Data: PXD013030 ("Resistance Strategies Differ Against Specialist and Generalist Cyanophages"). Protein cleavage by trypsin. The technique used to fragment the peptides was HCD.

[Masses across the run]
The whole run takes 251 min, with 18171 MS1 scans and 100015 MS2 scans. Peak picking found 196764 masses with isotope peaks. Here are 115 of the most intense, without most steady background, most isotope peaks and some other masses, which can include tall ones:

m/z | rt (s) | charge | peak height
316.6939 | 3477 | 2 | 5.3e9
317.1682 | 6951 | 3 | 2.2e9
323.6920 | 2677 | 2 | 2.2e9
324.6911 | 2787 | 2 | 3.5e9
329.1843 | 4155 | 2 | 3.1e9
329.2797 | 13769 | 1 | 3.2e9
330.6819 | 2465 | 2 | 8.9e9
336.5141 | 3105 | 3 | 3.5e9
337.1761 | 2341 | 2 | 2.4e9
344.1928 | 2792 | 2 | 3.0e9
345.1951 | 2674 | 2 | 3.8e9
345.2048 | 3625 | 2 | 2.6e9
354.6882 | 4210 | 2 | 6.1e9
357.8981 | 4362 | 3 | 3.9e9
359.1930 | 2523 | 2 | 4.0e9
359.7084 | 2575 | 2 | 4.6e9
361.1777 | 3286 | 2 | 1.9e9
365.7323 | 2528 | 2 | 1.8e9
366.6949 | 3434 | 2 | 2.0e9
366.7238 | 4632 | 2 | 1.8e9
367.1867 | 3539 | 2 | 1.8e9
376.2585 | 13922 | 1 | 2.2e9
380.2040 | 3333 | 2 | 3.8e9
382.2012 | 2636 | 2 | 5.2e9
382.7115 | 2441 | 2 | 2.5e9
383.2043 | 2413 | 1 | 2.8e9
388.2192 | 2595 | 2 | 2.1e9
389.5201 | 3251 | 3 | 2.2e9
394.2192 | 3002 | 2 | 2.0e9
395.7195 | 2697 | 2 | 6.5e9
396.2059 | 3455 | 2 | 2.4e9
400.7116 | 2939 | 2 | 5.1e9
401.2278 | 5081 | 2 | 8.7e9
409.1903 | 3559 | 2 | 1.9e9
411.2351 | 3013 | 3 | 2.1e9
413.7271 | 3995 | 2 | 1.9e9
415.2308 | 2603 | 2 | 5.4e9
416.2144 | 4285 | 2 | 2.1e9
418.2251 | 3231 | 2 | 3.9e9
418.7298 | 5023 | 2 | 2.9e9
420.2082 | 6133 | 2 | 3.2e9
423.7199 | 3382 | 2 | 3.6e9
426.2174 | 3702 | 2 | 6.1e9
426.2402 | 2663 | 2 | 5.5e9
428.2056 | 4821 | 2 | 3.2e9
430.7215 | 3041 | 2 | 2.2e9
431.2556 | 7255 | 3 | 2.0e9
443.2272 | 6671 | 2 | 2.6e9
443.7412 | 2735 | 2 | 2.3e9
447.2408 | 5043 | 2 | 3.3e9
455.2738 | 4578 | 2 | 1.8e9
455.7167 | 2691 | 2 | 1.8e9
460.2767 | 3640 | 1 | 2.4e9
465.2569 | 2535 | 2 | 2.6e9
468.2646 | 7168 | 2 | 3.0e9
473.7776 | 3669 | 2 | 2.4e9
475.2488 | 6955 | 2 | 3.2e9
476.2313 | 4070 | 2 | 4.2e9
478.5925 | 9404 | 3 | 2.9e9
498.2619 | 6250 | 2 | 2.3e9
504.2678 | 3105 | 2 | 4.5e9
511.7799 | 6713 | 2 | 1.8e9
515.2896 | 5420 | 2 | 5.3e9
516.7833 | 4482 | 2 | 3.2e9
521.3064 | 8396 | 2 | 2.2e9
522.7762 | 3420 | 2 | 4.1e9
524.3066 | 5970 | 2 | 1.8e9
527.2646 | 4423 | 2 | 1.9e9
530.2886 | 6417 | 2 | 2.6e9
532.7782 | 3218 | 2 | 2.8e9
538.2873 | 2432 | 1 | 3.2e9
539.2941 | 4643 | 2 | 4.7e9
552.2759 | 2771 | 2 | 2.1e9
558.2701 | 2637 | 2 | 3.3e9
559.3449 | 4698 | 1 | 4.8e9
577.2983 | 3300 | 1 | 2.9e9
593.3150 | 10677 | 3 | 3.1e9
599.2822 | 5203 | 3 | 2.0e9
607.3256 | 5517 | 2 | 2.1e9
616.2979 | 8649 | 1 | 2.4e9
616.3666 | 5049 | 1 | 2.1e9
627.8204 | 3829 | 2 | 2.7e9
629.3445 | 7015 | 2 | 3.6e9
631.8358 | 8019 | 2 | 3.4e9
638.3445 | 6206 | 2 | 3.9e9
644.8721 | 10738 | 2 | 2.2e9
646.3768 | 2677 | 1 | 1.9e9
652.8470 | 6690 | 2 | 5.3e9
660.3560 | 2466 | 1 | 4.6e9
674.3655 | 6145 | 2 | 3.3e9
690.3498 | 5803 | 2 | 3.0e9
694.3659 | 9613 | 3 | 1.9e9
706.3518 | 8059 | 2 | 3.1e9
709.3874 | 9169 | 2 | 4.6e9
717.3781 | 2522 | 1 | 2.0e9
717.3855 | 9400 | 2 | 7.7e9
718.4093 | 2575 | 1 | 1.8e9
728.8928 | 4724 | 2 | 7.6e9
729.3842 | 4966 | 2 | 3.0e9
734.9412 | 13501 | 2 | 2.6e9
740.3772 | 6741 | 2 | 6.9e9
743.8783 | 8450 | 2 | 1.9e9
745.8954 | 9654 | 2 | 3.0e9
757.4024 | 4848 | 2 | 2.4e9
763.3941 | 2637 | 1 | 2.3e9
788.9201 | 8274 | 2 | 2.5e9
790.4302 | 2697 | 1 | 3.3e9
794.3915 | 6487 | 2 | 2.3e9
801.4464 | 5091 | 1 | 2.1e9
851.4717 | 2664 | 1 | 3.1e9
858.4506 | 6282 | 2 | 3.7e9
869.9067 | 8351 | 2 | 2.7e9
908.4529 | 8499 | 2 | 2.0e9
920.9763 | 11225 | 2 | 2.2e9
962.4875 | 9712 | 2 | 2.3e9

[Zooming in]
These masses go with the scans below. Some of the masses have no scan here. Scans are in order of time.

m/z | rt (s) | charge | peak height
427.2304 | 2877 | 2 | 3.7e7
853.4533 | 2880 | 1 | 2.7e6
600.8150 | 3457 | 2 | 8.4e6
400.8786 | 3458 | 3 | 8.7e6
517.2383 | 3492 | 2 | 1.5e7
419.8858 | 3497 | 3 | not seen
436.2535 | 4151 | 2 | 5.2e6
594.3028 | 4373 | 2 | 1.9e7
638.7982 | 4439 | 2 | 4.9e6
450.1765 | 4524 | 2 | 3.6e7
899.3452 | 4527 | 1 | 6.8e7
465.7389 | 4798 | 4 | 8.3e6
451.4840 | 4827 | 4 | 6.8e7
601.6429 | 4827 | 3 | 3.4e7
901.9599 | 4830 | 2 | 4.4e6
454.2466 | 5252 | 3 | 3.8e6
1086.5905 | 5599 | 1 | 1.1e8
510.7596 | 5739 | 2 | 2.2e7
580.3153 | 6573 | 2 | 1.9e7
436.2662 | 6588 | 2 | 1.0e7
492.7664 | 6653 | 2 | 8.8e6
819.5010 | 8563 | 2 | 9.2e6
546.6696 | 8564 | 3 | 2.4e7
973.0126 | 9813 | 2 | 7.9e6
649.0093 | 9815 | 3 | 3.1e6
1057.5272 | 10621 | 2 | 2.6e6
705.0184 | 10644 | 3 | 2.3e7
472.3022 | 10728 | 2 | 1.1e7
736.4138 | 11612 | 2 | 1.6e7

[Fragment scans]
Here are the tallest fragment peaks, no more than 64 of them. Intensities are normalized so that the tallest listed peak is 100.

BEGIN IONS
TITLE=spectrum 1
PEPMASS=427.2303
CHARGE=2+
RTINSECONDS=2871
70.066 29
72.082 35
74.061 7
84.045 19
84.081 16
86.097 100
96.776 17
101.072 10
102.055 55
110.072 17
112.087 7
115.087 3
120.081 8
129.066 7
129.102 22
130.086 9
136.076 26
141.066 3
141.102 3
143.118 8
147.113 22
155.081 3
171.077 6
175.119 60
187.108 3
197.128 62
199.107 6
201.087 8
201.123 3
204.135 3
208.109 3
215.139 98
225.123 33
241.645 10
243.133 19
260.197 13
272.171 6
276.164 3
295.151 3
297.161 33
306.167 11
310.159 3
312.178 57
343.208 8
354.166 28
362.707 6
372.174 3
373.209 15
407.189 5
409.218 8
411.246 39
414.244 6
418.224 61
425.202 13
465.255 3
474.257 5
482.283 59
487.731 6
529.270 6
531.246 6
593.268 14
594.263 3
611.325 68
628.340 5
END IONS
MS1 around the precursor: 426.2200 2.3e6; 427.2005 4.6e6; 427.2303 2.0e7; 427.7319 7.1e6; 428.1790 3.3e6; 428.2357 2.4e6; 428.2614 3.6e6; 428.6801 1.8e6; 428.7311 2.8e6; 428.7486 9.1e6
Suggested sequence: ELEAVHR
Match probability: 0.99
Explained peaks:
m/z 72.082: imm(V)
m/z 84.045: imm(E-H2O)
m/z 86.097: imm(L/I)
m/z 102.055: a1
m/z 110.072: imm(H)
m/z 112.087: imm(R-NH3)
m/z 175.119: y1
m/z 201.087: int(EA)
m/z 215.139: a2
m/z 225.123: b2-H2O
m/z 241.645: y4²⁺
m/z 243.133: b2
m/z 295.151: y2-NH3
m/z 297.161: y5-H2O²⁺
m/z 306.167: y5²⁺
m/z 312.178: y2
m/z 354.166: b3-H2O
m/z 362.707: y6²⁺
m/z 372.174: b3
m/z 411.246: y3
m/z 418.224: p-H2O²⁺
m/z 425.202: b4-H2O
m/z 465.255: y4-NH3
m/z 482.283: y4
m/z 611.325: y5

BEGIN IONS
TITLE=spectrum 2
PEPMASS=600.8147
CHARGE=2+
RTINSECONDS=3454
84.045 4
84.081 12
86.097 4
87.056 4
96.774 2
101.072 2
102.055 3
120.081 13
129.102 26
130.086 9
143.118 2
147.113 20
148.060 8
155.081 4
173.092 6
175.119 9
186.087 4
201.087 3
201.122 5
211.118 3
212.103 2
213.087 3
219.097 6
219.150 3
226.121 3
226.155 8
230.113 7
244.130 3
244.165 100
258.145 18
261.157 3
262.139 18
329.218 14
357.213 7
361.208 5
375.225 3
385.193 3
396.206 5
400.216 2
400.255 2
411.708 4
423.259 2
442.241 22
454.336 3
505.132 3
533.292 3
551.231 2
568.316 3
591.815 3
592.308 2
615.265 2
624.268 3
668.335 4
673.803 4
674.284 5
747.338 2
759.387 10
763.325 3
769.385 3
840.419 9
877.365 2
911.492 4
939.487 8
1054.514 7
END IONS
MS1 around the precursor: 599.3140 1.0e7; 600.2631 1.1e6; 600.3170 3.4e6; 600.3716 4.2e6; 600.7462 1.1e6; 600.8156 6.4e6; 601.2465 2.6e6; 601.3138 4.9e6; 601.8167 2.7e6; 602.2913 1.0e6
Suggested sequence: ARVDPETAVDK
Match probability: 0.99
Explained peaks:
m/z 84.045: imm(E-H2O)
m/z 84.081: imm(K-NH3)
m/z 102.055: imm(E)
m/z 129.102: y1-H2O
m/z 130.086: y1-NH3
m/z 147.113: y1
m/z 211.118: b2-NH3
m/z 244.130: y2-H2O
m/z 258.145: y5-H2O²⁺
m/z 262.139: y2
m/z 361.208: y3
m/z 385.193: b7²⁺
m/z 411.708: b8-H2O²⁺
m/z 442.241: b4
m/z 533.292: y5
m/z 668.335: b6
m/z 759.387: y7
m/z 769.385: b7
m/z 840.419: b8
m/z 911.492: a9
m/z 939.487: b9
m/z 1054.514: b10

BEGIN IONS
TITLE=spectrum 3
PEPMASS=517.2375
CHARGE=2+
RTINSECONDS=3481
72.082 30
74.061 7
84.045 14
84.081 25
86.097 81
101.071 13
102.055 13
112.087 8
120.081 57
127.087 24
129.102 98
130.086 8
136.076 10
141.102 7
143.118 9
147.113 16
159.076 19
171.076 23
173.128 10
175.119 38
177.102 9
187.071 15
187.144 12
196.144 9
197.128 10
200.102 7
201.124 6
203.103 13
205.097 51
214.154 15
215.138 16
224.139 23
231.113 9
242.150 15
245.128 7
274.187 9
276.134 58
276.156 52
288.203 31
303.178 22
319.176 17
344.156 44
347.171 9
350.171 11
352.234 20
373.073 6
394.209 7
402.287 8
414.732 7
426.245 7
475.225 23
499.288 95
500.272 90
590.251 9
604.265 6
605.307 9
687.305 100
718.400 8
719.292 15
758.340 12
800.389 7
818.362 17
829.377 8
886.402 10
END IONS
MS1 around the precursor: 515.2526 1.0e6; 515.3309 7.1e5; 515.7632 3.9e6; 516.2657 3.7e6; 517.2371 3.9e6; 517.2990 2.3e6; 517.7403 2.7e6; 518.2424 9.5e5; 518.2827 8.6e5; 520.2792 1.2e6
Suggested sequence: FGAAPDGDGAR
Match probability: 0.99
Explained peaks:
m/z 112.087: imm(R-NH3)
m/z 120.081: imm(F)
m/z 175.119: y1
m/z 177.102: a2
m/z 200.102: int(GAA)
m/z 205.097: b2
m/z 276.134: b3
m/z 303.178: y3
m/z 319.176: a4
m/z 344.156: y7²⁺
m/z 347.171: b4
m/z 475.225: y5
m/z 590.251: y6
m/z 687.305: y7
m/z 758.340: y8
m/z 829.377: y9
m/z 886.402: y10

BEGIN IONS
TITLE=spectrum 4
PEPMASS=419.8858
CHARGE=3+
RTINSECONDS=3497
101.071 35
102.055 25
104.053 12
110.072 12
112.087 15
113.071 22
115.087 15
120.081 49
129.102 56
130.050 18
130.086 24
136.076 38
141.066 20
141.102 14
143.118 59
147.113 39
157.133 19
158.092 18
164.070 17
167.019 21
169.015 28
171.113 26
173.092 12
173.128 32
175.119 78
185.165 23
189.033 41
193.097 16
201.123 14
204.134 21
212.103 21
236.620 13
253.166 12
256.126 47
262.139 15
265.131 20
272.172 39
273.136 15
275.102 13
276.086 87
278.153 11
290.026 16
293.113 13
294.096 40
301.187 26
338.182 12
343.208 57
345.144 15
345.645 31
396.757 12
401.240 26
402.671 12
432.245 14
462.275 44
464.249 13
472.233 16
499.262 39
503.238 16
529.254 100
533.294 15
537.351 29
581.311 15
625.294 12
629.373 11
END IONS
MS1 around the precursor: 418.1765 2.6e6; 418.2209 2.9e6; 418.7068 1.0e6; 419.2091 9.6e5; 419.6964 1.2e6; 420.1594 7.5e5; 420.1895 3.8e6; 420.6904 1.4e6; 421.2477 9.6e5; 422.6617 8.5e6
Suggested sequence: (cam)-ARVDPETAVDK
Match probability: 0.30
Also possible: ARVD(cam)PETAVDK, probability 0.05
Localization is not certain.
Explained peaks (top candidate):
m/z 101.071: a1
m/z 102.055: imm(E)
m/z 112.087: imm(R-NH3)
m/z 129.102: y1-H2O
m/z 130.086: y1-NH3
m/z 147.113: y1
m/z 262.139: y2
m/z 432.245: y4
m/z 499.262: b4
m/z 533.294: y5

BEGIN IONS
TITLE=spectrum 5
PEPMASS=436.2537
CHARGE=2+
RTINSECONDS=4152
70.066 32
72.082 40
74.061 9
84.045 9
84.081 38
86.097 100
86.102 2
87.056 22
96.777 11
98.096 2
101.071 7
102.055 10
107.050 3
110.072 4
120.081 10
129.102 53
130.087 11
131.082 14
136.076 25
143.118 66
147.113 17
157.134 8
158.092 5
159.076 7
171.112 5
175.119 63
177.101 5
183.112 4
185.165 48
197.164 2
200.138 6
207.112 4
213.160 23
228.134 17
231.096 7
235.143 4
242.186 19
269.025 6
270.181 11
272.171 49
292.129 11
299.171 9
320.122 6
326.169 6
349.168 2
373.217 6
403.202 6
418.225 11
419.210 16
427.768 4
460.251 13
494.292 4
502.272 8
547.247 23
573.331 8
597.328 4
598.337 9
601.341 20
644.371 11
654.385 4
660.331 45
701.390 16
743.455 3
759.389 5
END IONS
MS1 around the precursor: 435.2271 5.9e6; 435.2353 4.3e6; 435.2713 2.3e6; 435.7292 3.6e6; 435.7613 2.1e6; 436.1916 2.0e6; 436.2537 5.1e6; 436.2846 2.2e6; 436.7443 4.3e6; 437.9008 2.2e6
Suggested sequence: (cam)-LGALSPTR
Match probability: 0.85
Explained peaks:
m/z 70.066: imm(P)
m/z 74.061: imm(T)
m/z 86.097: imm(L/I)
m/z 143.118: a1
m/z 158.092: y1-NH3
m/z 171.112: b1
m/z 175.119: y1
m/z 200.138: a2
m/z 228.134: b2
m/z 299.171: b3
m/z 373.217: y3
m/z 460.251: y4
m/z 573.331: y5
m/z 644.371: y6
m/z 701.390: y7

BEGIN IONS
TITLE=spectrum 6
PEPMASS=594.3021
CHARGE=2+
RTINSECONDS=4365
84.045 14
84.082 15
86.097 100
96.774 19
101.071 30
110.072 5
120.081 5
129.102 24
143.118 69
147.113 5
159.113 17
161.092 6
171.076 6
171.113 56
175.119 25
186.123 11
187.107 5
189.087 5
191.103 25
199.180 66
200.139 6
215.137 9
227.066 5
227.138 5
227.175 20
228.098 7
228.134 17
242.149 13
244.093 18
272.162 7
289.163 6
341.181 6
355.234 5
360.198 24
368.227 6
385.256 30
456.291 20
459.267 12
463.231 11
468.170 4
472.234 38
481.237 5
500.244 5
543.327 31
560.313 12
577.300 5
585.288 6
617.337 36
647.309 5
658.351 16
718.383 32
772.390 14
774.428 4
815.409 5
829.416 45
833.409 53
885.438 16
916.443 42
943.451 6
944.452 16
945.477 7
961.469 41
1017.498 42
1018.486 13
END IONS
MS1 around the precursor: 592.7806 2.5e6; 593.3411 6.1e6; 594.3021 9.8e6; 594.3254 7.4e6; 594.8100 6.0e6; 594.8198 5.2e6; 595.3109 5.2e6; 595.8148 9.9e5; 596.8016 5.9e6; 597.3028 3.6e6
Suggested sequence: GITSGNDSAPLR
Match probability: 0.99
Explained peaks:
m/z 86.097: imm(L/I)
m/z 143.118: a2
m/z 161.092: int(TS-CO)
m/z 171.076: int(TS-H2O)
m/z 171.113: b2
m/z 175.119: y1
m/z 189.087: int(TS)
m/z 215.137: int(IT)
m/z 272.162: b3
m/z 341.181: b4-H2O
m/z 368.227: y3-NH3
m/z 385.256: y3
m/z 456.291: y4
m/z 500.244: y10-H2O²⁺
m/z 543.327: y5
m/z 658.351: y6
m/z 772.390: y7
m/z 829.416: y8
m/z 916.443: y9
m/z 1017.498: y10

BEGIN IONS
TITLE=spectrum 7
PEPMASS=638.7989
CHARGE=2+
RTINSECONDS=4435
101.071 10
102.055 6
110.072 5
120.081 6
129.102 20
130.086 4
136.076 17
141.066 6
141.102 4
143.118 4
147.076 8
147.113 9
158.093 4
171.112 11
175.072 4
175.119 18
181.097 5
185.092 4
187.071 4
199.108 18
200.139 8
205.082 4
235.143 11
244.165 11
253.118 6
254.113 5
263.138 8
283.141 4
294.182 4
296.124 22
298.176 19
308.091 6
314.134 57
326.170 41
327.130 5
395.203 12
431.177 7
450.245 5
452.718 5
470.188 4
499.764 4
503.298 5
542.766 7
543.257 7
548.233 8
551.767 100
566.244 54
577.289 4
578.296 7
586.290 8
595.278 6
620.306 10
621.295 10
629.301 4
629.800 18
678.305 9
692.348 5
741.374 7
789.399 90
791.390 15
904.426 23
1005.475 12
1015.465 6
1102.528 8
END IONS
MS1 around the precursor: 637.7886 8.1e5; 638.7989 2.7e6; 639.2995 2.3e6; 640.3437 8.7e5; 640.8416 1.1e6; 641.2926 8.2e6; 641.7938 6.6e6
Suggested sequence: SSPTDPNGAFQR
Match probability: 0.99
Explained peaks:
m/z 101.071: imm(Q)
m/z 120.081: imm(F)
m/z 147.076: a2
m/z 158.093: y1-NH3
m/z 171.112: int(PT-CO)
m/z 175.072: b2
m/z 175.119: y1
m/z 181.097: int(PT-H2O)
m/z 185.092: int(SP)
m/z 199.108: int(PT)
m/z 254.113: b3-H2O
m/z 296.124: int(PTD-H2O)
m/z 314.134: int(PTD)
m/z 327.130: int(DPN)
m/z 395.203: y7²⁺
m/z 450.245: y3
m/z 452.718: y8²⁺
m/z 470.188: b5-H2O
m/z 542.766: y10-H2O²⁺
m/z 543.257: y10-NH3²⁺
m/z 551.767: y10²⁺
m/z 595.278: y11²⁺
m/z 692.348: y6
m/z 789.399: y7
m/z 904.426: y8
m/z 1005.475: y9
m/z 1102.528: y10

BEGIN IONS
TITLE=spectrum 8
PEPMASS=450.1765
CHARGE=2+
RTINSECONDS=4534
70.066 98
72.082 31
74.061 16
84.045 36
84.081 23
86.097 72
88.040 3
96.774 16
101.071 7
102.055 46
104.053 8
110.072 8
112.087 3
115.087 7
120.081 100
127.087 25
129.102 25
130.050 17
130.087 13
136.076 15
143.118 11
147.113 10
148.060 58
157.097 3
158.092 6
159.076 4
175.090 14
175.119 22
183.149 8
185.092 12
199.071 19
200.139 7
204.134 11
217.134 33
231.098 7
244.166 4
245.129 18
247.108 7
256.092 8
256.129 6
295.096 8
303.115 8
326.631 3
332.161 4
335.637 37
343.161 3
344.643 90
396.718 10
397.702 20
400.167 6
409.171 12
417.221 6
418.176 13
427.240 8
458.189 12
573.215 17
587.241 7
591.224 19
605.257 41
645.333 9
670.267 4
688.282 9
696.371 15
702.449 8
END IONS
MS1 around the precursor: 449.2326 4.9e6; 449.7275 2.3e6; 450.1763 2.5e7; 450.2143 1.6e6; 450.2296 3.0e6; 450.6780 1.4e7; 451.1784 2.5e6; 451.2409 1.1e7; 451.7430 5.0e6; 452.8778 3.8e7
Suggested sequence: FPSASDM(ox)E
Match probability: 0.95
Explained peaks:
m/z 70.066: imm(P)
m/z 84.045: imm(E-H2O)
m/z 88.040: imm(D)
m/z 102.055: imm(E)
m/z 104.053: imm(M)
m/z 120.081: imm(F)
m/z 130.050: y1-H2O
m/z 148.060: y1
m/z 217.134: a2
m/z 231.098: y2-CH4SO
m/z 245.129: b2
m/z 256.129: int(PSA)
m/z 295.096: y2
m/z 332.161: b3
m/z 343.161: int(PSAS)
m/z 418.176: p-CH4SO²⁺
m/z 458.189: int(PSASD)
m/z 587.241: b6-H2O
m/z 591.224: y6-CH4SO
m/z 605.257: b6
m/z 688.282: y7-CH4SO

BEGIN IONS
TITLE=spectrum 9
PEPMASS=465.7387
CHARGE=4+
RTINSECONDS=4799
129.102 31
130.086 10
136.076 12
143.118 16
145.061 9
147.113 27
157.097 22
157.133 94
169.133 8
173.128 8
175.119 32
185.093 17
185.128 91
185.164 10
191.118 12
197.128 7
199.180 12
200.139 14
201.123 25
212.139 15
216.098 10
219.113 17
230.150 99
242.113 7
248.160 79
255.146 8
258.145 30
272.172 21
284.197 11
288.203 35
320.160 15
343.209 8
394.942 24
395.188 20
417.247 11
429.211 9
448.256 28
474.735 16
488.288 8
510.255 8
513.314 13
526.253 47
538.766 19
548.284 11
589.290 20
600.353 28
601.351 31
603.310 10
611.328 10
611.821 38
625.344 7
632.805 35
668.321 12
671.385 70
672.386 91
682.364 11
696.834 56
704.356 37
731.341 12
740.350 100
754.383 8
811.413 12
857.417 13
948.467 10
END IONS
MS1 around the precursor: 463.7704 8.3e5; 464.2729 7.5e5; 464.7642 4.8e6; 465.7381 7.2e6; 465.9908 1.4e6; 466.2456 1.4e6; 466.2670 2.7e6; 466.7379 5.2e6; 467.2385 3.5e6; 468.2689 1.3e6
Suggested sequence: AIVPSGASTGAHEAH(cam)ELR
Match probability: 0.60
Also possible: AIVPSGASTGAH(cam)EAHELR, probability 0.10
Localization is not certain.
Explained peaks (top candidate):
m/z 157.133: a2
m/z 175.119: y1
m/z 185.128: b2
m/z 216.098: int(SGA)
m/z 242.113: int(PSG)
m/z 284.197: b3
m/z 288.203: y2
m/z 394.942: y15⁴⁺
m/z 417.247: y3
m/z 474.735: y7²⁺
m/z 510.255: y8²⁺
m/z 526.253: y15³⁺
m/z 538.766: y9²⁺
m/z 589.290: y10²⁺
m/z 611.328: y4
m/z 632.805: y11²⁺
m/z 668.321: y12²⁺
m/z 682.364: y5
m/z 696.834: y13²⁺
m/z 731.341: y14-H2O²⁺
m/z 740.350: y14²⁺
m/z 811.413: y6
m/z 948.467: y7

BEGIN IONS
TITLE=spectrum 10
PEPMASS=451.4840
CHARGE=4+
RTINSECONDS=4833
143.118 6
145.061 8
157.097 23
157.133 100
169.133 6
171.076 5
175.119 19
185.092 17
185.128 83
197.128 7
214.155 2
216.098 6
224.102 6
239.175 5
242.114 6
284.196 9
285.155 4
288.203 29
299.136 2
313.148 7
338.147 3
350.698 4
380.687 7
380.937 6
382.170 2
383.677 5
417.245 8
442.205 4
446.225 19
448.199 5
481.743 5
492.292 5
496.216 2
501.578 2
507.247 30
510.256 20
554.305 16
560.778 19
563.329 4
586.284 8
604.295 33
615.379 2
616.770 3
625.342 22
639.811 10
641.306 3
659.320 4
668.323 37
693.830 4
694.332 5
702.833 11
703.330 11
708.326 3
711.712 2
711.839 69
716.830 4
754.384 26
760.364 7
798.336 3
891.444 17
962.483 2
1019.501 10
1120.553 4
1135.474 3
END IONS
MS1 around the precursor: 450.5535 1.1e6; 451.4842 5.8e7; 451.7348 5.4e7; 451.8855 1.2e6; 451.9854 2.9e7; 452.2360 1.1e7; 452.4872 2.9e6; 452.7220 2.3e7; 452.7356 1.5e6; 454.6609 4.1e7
Suggested sequence: AIVPSGASTGAHEAHELR
Match probability: 0.99
Explained peaks:
m/z 145.061: int(SG)
m/z 157.097: int(PS-CO)
m/z 157.133: a2
m/z 169.133: int(VP-CO)
m/z 175.119: y1
m/z 185.092: int(PS)
m/z 185.128: b2
m/z 197.128: int(VP)
m/z 216.098: int(SGA)
m/z 224.102: int(PSG-H2O)
m/z 242.114: int(PSG)
m/z 284.196: b3
m/z 288.203: y2
m/z 313.148: int(PSGA)
m/z 338.147: int(AHE)
m/z 380.687: y15⁴⁺
m/z 380.937: y15⁴⁺ M+1
m/z 417.245: y3
m/z 446.225: y7²⁺
m/z 481.743: y8²⁺
m/z 507.247: y15³⁺
m/z 510.256: y9²⁺
m/z 554.305: y4
m/z 560.778: y10²⁺
m/z 604.295: y11²⁺
m/z 625.342: y5
m/z 639.811: y12²⁺
m/z 659.320: y13-H2O²⁺
m/z 668.323: y13²⁺
m/z 702.833: y14-H2O²⁺
m/z 703.330: y14-NH3²⁺
m/z 711.839: y14²⁺
m/z 754.384: y6
m/z 760.364: y15²⁺
m/z 891.444: y7
m/z 962.483: y8
m/z 1019.501: y9
m/z 1120.553: y10

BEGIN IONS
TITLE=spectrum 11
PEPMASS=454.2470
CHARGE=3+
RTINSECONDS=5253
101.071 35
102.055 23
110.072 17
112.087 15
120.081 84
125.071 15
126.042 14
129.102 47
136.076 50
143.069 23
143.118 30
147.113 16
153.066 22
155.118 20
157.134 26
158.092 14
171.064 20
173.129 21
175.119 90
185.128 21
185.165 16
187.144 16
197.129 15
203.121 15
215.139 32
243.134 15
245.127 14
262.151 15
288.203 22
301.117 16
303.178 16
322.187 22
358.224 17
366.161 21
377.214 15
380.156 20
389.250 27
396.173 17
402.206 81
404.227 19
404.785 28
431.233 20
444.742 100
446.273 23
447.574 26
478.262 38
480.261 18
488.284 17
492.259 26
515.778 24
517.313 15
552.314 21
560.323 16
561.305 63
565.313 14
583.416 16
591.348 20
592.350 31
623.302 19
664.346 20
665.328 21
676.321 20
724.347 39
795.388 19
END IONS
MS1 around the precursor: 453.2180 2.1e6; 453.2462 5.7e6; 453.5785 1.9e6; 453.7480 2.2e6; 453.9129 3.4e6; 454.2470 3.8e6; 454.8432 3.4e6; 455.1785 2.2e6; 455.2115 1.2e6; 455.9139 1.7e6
Suggested sequence: no confident match

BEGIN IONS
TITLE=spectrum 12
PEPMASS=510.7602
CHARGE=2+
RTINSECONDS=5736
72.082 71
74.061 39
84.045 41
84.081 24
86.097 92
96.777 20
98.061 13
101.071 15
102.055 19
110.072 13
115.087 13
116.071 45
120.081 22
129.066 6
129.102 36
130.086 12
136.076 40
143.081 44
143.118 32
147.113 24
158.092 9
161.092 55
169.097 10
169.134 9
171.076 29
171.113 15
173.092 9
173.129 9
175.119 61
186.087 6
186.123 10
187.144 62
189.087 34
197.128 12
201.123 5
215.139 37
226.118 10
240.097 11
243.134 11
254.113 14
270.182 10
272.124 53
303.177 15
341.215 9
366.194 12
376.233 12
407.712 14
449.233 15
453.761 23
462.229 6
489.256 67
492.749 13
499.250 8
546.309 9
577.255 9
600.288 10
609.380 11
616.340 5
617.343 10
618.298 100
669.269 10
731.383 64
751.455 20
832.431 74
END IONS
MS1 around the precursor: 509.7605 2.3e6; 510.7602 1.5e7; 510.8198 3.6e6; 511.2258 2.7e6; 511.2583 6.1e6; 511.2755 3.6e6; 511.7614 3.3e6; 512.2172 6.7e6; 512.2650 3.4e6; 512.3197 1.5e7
Suggested sequence: STTLEWQR
Match probability: 0.99
Explained peaks:
m/z 74.061: imm(T)
m/z 84.045: imm(E-H2O)
m/z 86.097: imm(L/I)
m/z 101.071: imm(Q)
m/z 102.055: imm(E)
m/z 158.092: y1-NH3
m/z 161.092: a2
m/z 171.076: b2-H2O
m/z 175.119: y1
m/z 187.144: int(TL-CO)
m/z 189.087: b2
m/z 197.128: int(TL-H2O)
m/z 215.139: int(TL)
m/z 243.134: int(LE)
m/z 272.124: b3-H2O
m/z 303.177: y2
m/z 366.194: y5²⁺
m/z 407.712: y6-H2O²⁺
m/z 489.256: y3
m/z 600.288: y4-H2O
m/z 618.298: y4
m/z 731.383: y5
m/z 832.431: y6

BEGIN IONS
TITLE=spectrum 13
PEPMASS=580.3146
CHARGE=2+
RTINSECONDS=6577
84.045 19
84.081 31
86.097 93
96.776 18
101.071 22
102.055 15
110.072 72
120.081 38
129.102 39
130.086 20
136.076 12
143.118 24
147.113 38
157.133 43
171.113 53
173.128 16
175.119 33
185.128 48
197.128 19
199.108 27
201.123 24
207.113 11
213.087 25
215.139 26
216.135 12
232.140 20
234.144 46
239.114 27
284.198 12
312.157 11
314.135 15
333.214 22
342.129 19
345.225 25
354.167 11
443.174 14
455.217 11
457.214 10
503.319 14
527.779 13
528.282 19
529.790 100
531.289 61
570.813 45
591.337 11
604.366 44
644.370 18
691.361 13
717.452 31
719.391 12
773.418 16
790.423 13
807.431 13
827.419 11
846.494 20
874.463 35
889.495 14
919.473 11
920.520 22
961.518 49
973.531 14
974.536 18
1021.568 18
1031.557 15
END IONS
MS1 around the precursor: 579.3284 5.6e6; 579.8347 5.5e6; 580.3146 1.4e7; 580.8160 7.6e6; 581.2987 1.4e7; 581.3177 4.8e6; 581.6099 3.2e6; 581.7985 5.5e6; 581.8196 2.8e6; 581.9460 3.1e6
Suggested sequence: TPDELTAVVSK
Match probability: 0.99
Explained peaks:
m/z 84.045: imm(E-H2O)
m/z 84.081: imm(K-NH3)
m/z 86.097: imm(L/I)
m/z 102.055: imm(E)
m/z 129.102: y1-H2O
m/z 130.086: y1-NH3
m/z 147.113: y1
m/z 171.113: a2
m/z 199.108: b2
m/z 216.135: y2-H2O
m/z 234.144: y2
m/z 314.135: b3
m/z 333.214: y3
m/z 342.129: int(PDE)
m/z 443.174: b4
m/z 455.217: int(PDEL)
m/z 503.319: y5
m/z 529.790: y10²⁺
m/z 604.366: y6
m/z 717.452: y7
m/z 827.419: b8
m/z 846.494: y8
m/z 961.518: y9

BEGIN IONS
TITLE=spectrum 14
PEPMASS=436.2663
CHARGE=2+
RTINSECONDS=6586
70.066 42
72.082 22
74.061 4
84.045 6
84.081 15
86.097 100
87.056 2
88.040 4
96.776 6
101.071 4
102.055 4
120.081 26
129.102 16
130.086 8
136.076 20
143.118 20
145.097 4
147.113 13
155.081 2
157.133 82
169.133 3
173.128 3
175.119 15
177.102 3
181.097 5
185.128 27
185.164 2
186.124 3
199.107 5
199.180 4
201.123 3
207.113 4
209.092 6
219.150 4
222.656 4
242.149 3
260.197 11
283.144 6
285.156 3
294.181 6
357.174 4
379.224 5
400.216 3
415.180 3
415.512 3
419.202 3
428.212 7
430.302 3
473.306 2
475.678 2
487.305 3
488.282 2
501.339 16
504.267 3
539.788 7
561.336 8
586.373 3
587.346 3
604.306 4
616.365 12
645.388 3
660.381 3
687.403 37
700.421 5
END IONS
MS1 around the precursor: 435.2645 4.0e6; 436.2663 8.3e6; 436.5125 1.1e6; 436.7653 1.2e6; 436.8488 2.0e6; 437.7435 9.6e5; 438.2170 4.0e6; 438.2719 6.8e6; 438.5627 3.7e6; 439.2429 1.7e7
Suggested sequence: ALADAGLLK
Match probability: 0.99
Explained peaks:
m/z 84.081: imm(K-NH3)
m/z 86.097: imm(L/I)
m/z 88.040: imm(D)
m/z 129.102: y1-H2O
m/z 130.086: y1-NH3
m/z 147.113: y1
m/z 157.133: a2
m/z 185.128: b2
m/z 242.149: int(AGL)
m/z 260.197: y2
m/z 357.174: int(DAGL)
m/z 430.302: y4
m/z 501.339: y5
m/z 616.365: y6
m/z 687.403: y7

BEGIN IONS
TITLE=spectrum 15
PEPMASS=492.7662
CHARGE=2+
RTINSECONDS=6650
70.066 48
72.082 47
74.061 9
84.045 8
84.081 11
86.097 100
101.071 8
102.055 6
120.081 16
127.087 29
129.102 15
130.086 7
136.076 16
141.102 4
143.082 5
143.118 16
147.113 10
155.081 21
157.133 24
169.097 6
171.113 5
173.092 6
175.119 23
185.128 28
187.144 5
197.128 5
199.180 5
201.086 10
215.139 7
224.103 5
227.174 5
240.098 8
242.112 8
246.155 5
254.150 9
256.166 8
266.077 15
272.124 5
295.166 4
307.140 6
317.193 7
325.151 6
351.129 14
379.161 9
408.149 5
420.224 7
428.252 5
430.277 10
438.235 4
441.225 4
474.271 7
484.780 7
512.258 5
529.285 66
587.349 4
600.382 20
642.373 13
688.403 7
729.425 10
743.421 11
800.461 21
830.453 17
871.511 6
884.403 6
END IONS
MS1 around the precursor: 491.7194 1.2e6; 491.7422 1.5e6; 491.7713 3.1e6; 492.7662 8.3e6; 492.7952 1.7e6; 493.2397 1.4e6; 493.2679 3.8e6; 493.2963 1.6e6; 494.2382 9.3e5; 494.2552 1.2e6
Suggested sequence: GPSTLPAWR
Match probability: 0.99
Explained peaks:
m/z 70.066: imm(P)
m/z 74.061: imm(T)
m/z 86.097: imm(L/I)
m/z 127.087: a2
m/z 141.102: int(PA-CO)
m/z 155.081: b2
m/z 169.097: int(PA)
m/z 175.119: y1
m/z 187.144: int(TL-CO)
m/z 197.128: int(TL-H2O)
m/z 215.139: int(TL)
m/z 224.103: b3-H2O
m/z 242.112: b3
m/z 325.151: b4-H2O
m/z 438.235: b5-H2O
m/z 512.258: y4-NH3
m/z 529.285: y4
m/z 642.373: y5
m/z 743.421: y6
m/z 830.453: y7

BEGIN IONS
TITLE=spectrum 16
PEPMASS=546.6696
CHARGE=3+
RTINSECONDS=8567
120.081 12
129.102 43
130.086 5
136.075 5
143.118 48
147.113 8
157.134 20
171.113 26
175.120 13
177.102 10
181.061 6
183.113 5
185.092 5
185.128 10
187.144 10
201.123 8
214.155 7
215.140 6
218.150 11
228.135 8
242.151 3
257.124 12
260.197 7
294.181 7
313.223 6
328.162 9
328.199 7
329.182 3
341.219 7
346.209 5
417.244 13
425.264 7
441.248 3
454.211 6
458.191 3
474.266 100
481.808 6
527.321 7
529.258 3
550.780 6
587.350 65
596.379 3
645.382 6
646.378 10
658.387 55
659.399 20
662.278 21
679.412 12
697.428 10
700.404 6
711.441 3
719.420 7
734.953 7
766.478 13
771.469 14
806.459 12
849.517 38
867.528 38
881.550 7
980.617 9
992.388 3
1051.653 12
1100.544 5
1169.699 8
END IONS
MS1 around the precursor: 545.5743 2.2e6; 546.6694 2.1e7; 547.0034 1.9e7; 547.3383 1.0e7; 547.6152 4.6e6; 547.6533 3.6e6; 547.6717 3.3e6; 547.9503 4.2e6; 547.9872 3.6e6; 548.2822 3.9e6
Suggested sequence: AVGLKPSLTLAIGAQAK
Match probability: 0.99
Explained peaks:
m/z 129.102: y1-H2O
m/z 130.086: y1-NH3
m/z 143.118: a2
m/z 147.113: y1
m/z 157.134: int(LA-CO)
m/z 171.113: b2
m/z 185.092: int(PS)
m/z 185.128: int(LA)
m/z 187.144: int(LT-CO)
m/z 201.123: y2-NH3
m/z 215.140: int(LT)
m/z 218.150: y2
m/z 228.135: b3
m/z 242.151: int(AIG)
m/z 257.124: int(GAQ)
m/z 294.181: y6²⁺
m/z 313.223: a4
m/z 328.162: int(GAQA)
m/z 328.199: y3-H2O
m/z 329.182: y3-NH3
m/z 341.219: b4
m/z 346.209: y3
m/z 417.244: y4
m/z 425.264: b9-H2O²⁺
m/z 474.266: y5
m/z 481.808: b10-H2O²⁺
m/z 587.350: y6
m/z 658.387: y7
m/z 697.428: y14-NH3²⁺
m/z 766.478: b8
m/z 771.469: y8
m/z 849.517: b9-H2O
m/z 867.528: b9
m/z 980.617: b10
m/z 1051.653: b11
m/z 1169.699: y12

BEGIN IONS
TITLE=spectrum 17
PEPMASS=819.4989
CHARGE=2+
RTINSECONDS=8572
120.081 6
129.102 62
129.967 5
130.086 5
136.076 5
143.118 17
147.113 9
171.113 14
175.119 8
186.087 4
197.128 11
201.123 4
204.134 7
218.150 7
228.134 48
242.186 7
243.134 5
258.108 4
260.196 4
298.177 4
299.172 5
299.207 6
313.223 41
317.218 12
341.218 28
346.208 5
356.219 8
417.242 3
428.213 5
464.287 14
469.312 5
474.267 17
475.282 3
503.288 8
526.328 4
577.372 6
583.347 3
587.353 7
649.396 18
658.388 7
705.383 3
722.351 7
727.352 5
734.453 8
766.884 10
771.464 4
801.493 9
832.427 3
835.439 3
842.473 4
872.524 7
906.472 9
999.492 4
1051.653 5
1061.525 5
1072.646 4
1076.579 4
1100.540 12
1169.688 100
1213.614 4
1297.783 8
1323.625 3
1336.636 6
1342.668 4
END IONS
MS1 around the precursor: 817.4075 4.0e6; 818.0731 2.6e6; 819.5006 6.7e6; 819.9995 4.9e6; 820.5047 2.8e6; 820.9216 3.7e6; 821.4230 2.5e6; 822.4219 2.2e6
The same neutral mass as scan 16, in a different charge state and at about the same time. The peaks in common include scan 16's y2, y3, y4, y5, y6, y7, y8 and y12.
Suggested sequence: AVGLKPSLTLAIGAQAK
Match probability: 0.99
Explained peaks:
m/z 129.102: y1-H2O
m/z 130.086: y1-NH3
m/z 143.118: a2
m/z 147.113: y1
m/z 171.113: b2
m/z 201.123: y2-NH3
m/z 218.150: y2
m/z 228.134: b3
m/z 242.186: int(LK)
m/z 298.177: int(PSL)
m/z 299.207: int(GLK)
m/z 313.223: a4
m/z 341.218: b4
m/z 346.208: y3
m/z 417.242: y4
m/z 469.312: b5
m/z 474.267: y5
m/z 526.328: b11²⁺
m/z 583.347: int(PSLTLA)
m/z 587.353: y6
m/z 649.396: y13²⁺
m/z 658.388: y7
m/z 734.453: y15²⁺
m/z 771.464: y8
m/z 872.524: y9
m/z 1051.653: b11
m/z 1169.688: y12
m/z 1297.783: y13

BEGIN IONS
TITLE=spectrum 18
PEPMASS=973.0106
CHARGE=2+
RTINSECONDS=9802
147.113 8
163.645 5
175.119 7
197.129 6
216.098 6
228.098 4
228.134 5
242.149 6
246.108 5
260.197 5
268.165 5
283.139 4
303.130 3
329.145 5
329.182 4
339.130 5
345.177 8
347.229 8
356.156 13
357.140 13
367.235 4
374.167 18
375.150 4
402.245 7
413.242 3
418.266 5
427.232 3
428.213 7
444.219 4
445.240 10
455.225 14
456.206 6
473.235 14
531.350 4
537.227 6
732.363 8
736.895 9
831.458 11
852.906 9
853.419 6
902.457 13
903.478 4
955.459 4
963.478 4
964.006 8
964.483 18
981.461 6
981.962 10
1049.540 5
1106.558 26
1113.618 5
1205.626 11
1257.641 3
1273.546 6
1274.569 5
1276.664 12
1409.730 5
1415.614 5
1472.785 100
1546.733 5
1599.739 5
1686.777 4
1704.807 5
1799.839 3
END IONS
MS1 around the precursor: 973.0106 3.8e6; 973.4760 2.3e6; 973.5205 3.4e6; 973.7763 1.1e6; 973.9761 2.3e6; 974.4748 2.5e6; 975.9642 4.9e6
Suggested sequence: QSSAVPVAVGFGISGADQVR
Match probability: 0.99
Explained peaks:
m/z 175.119: y1
m/z 197.129: int(VP)
m/z 216.098: b2
m/z 228.098: int(SSA-H2O)
m/z 228.134: int(QV)
m/z 246.108: int(SSA)
m/z 268.165: int(AVP)
m/z 303.130: b3
m/z 329.182: int(ISGA)
m/z 345.177: int(SSAV)
m/z 356.156: b4-H2O
m/z 357.140: b4-NH3
m/z 367.235: int(AVPV)
m/z 374.167: b4
m/z 402.245: y3
m/z 445.240: a5
m/z 455.225: b5-H2O
m/z 456.206: b5-NH3
m/z 473.235: b5
m/z 732.363: y7
m/z 736.895: y15²⁺
m/z 964.006: p-H2O²⁺
m/z 1049.540: y10
m/z 1106.558: y11
m/z 1205.626: y12
m/z 1276.664: y13
m/z 1472.785: y15

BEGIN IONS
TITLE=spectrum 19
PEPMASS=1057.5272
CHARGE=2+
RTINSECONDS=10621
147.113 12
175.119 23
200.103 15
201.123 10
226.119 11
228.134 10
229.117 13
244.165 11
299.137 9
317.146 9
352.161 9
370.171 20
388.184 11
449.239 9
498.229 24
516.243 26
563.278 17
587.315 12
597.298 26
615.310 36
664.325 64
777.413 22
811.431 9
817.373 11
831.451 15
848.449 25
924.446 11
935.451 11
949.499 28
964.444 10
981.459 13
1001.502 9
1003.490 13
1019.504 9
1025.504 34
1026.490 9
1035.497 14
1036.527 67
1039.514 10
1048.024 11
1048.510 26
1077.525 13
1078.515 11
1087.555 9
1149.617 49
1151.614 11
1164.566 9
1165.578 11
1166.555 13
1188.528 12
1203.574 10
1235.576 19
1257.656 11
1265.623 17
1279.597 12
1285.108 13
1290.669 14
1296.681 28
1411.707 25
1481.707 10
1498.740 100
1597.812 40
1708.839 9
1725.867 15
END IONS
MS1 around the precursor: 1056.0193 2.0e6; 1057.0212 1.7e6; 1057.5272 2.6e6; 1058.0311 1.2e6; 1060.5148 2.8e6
Suggested sequence: TAGSAQVSDFLSTAITNNSTK via the M+1 peak
Match probability: 0.99
Explained peaks:
m/z 147.113: y1
m/z 200.103: int(AQ)
m/z 201.123: int(LS)
m/z 228.134: int(QV)
m/z 299.137: b4-H2O
m/z 317.146: b4
m/z 370.171: b5-H2O
m/z 388.184: b5
m/z 449.239: y4
m/z 498.229: b6-H2O
m/z 516.243: b6
m/z 563.278: y5
m/z 587.315: a7
m/z 597.298: b7-H2O
m/z 615.310: b7
m/z 664.325: y6
m/z 777.413: y7
m/z 817.373: b9
m/z 848.449: y8
m/z 949.499: y9
m/z 964.444: b10
m/z 1019.504: y10-NH3
m/z 1036.527: y10
m/z 1048.024: p-H2O²⁺
m/z 1048.510: p-NH3²⁺
m/z 1077.525: b11
m/z 1149.617: y11
m/z 1164.566: b12
m/z 1165.578: b12 M+1
m/z 1296.681: y12
m/z 1411.707: y13
m/z 1481.707: y14-NH3
m/z 1498.740: y14
m/z 1597.812: y15
m/z 1708.839: y16-NH3
m/z 1725.867: y16

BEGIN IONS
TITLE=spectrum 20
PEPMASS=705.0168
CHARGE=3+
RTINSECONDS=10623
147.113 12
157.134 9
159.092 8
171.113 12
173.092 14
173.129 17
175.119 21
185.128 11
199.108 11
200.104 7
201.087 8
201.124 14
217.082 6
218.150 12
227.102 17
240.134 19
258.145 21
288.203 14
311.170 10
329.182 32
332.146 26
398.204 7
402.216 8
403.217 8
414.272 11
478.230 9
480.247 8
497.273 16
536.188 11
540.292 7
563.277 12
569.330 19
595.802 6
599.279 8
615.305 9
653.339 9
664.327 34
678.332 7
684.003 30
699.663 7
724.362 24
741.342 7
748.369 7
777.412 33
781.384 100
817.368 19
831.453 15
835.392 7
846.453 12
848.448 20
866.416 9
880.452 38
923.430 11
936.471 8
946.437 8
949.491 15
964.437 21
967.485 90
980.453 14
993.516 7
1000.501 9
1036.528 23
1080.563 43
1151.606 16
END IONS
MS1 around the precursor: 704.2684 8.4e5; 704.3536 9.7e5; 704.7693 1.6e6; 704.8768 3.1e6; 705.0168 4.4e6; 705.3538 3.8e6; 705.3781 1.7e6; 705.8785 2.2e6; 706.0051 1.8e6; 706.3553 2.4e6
Suggested sequence: TAGSAQVSDFLSTAITNNSTK
Match probability: 0.99
Explained peaks:
m/z 147.113: y1
m/z 173.092: b2
m/z 311.170: int(ITN-H2O)
m/z 329.182: int(ITN)
m/z 563.277: y5
m/z 615.305: b7
m/z 664.327: y6
m/z 777.412: y7
m/z 817.368: b9
m/z 848.448: y8
m/z 949.491: y9
m/z 964.437: b10
m/z 1036.528: y10

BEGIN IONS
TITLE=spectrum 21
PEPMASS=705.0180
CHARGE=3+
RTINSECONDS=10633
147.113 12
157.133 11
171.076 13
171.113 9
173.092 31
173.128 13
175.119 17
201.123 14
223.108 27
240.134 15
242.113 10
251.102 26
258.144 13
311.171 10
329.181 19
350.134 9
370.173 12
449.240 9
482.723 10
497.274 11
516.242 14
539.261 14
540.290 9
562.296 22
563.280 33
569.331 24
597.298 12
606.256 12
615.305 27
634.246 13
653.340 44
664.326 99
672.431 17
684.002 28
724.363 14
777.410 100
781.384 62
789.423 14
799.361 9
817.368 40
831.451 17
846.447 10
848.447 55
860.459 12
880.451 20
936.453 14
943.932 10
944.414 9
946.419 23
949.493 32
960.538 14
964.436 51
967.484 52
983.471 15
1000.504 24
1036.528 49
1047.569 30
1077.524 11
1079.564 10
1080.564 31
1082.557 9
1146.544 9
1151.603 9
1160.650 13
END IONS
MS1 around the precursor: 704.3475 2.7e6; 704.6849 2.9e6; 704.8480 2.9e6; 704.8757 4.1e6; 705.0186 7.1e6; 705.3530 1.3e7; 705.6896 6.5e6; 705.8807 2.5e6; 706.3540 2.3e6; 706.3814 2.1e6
Same precursor as scan 20 and at about the same time. Shared peaks include scan 20's b10, y1, y5, y6, y7, y8, y9 and y10.
Suggested sequence: TAGSAQVSDFLSTAITNNSTK
Match probability: 0.99
Explained peaks:
m/z 147.113: y1
m/z 173.092: b2
m/z 173.128: int(LS-CO)
m/z 201.123: int(LS)
m/z 311.171: int(ITN-H2O)
m/z 329.181: int(ITN)
m/z 350.134: int(SDF)
m/z 370.173: b5-H2O
m/z 449.240: y4
m/z 516.242: b6
m/z 563.280: y5
m/z 597.298: b7-H2O
m/z 615.305: b7
m/z 664.326: y6
m/z 777.410: y7
m/z 799.361: b9-H2O
m/z 817.368: b9
m/z 848.447: y8
m/z 946.419: b10-H2O
m/z 949.493: y9
m/z 964.436: b10
m/z 1036.528: y10
m/z 1077.524: b11
m/z 1146.544: b12-H2O

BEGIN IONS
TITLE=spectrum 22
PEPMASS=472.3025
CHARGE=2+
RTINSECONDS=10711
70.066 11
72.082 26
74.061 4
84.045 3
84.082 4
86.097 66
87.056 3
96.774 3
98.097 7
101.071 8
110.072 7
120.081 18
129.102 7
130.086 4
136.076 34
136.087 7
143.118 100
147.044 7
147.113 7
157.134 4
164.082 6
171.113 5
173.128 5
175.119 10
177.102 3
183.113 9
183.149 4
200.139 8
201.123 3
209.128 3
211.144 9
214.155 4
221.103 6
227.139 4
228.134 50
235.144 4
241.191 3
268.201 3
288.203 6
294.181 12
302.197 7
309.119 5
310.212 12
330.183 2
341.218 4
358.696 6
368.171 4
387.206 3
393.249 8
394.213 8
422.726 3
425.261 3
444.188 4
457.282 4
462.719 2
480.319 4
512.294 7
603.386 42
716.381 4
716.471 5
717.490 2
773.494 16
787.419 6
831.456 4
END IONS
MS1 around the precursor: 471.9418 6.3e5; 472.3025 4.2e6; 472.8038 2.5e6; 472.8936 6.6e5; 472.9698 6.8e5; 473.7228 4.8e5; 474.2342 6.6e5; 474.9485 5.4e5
Suggested sequence: (cam)-LGIPLVFK
Match probability: 0.85
Explained peaks:
m/z 70.066: imm(P)
m/z 72.082: imm(V)
m/z 84.082: imm(K-NH3)
m/z 86.097: imm(L/I)
m/z 120.081: imm(F)
m/z 129.102: y1-H2O
m/z 130.086: y1-NH3
m/z 143.118: a1
m/z 147.113: y1
m/z 171.113: b1
m/z 183.149: int(IP-CO)
m/z 200.139: a2
m/z 211.144: int(IP)
m/z 228.134: b2
m/z 294.181: y2
m/z 302.197: y5²⁺
m/z 310.212: int(PLV)
m/z 341.218: b3
m/z 393.249: y3
m/z 457.282: int(PLVF)
m/z 603.386: y5
m/z 716.471: y6
m/z 773.494: y7

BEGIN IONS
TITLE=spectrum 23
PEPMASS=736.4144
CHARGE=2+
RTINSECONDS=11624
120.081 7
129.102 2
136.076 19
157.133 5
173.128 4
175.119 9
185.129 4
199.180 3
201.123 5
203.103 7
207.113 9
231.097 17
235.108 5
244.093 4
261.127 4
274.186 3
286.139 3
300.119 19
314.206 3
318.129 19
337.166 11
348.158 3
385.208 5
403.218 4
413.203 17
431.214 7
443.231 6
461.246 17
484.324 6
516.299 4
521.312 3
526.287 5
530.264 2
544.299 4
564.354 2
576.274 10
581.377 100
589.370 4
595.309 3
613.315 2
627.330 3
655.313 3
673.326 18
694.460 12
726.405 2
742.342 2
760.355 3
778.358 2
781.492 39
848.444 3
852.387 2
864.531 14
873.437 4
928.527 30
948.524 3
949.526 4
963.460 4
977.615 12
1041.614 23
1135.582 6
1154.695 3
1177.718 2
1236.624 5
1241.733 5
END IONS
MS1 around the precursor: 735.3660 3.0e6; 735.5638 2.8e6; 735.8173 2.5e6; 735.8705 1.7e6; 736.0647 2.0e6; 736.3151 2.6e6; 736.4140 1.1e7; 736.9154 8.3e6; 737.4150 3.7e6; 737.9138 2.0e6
Suggested sequence: TESILM(ox)SLPPLVR
Match probability: 0.99
Explained peaks:
m/z 173.128: int(SI-CO)
m/z 175.119: y1
m/z 201.123: int(SI)
m/z 203.103: a2
m/z 231.097: b2
m/z 261.127: int(LM(ox))
m/z 274.186: y2
m/z 300.119: b3-H2O
m/z 314.206: int(SIL)
m/z 318.129: b3
m/z 348.158: int(LM(ox)S)
m/z 403.218: a4
m/z 413.203: b4-H2O
m/z 431.214: b4
m/z 461.246: int(SILM(ox))
m/z 484.324: y4
m/z 516.299: a5
m/z 521.312: y9²⁺
m/z 526.287: b5-H2O
m/z 544.299: b5
m/z 564.354: y5-NH3
m/z 581.377: y5
m/z 627.330: b6-CH4SO
m/z 673.326: b6-H2O
m/z 694.460: y6
m/z 760.355: b7-H2O
m/z 778.358: b7
m/z 781.492: y7
m/z 864.531: y8-CH4SO
m/z 873.437: b8-H2O
m/z 928.527: y8
m/z 977.615: y9-CH4SO
m/z 1041.614: y9
m/z 1154.695: y10
m/z 1241.733: y11

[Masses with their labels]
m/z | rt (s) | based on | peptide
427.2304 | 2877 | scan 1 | ELEAVHR
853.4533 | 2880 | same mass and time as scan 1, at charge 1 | ELEAVHR
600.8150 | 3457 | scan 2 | ARVDPETAVDK
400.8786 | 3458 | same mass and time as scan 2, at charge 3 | ARVDPETAVDK
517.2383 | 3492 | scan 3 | FGAAPDGDGAR
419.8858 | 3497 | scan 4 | (cam)-ARVDPETAVDK (only a guess)
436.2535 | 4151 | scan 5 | (cam)-LGALSPTR
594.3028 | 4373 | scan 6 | GITSGNDSAPLR
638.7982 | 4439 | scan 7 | SSPTDPNGAFQR
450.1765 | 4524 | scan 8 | FPSASDM(ox)E
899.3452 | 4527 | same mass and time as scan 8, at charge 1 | FPSASDM(ox)E
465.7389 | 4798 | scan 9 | AIVPSGASTGAHEAH(cam)ELR (uncertain)
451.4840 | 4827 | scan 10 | AIVPSGASTGAHEAHELR
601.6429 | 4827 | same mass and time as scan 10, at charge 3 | AIVPSGASTGAHEAHELR
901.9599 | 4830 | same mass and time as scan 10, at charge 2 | AIVPSGASTGAHEAHELR
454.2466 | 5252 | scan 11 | unknown
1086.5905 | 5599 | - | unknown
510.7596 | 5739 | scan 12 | STTLEWQR
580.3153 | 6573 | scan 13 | TPDELTAVVSK
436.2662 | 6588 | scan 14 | ALADAGLLK
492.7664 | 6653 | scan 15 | GPSTLPAWR
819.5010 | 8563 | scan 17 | AVGLKPSLTLAIGAQAK
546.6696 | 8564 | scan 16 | AVGLKPSLTLAIGAQAK
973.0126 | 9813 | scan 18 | QSSAVPVAVGFGISGADQVR
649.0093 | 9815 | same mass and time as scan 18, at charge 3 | QSSAVPVAVGFGISGADQVR
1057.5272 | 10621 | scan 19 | TAGSAQVSDFLSTAITNNSTK via the M+1 peak
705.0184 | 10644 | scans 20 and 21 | TAGSAQVSDFLSTAITNNSTK
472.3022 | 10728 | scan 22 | (cam)-LGIPLVFK
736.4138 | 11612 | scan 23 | TESILM(ox)SLPPLVR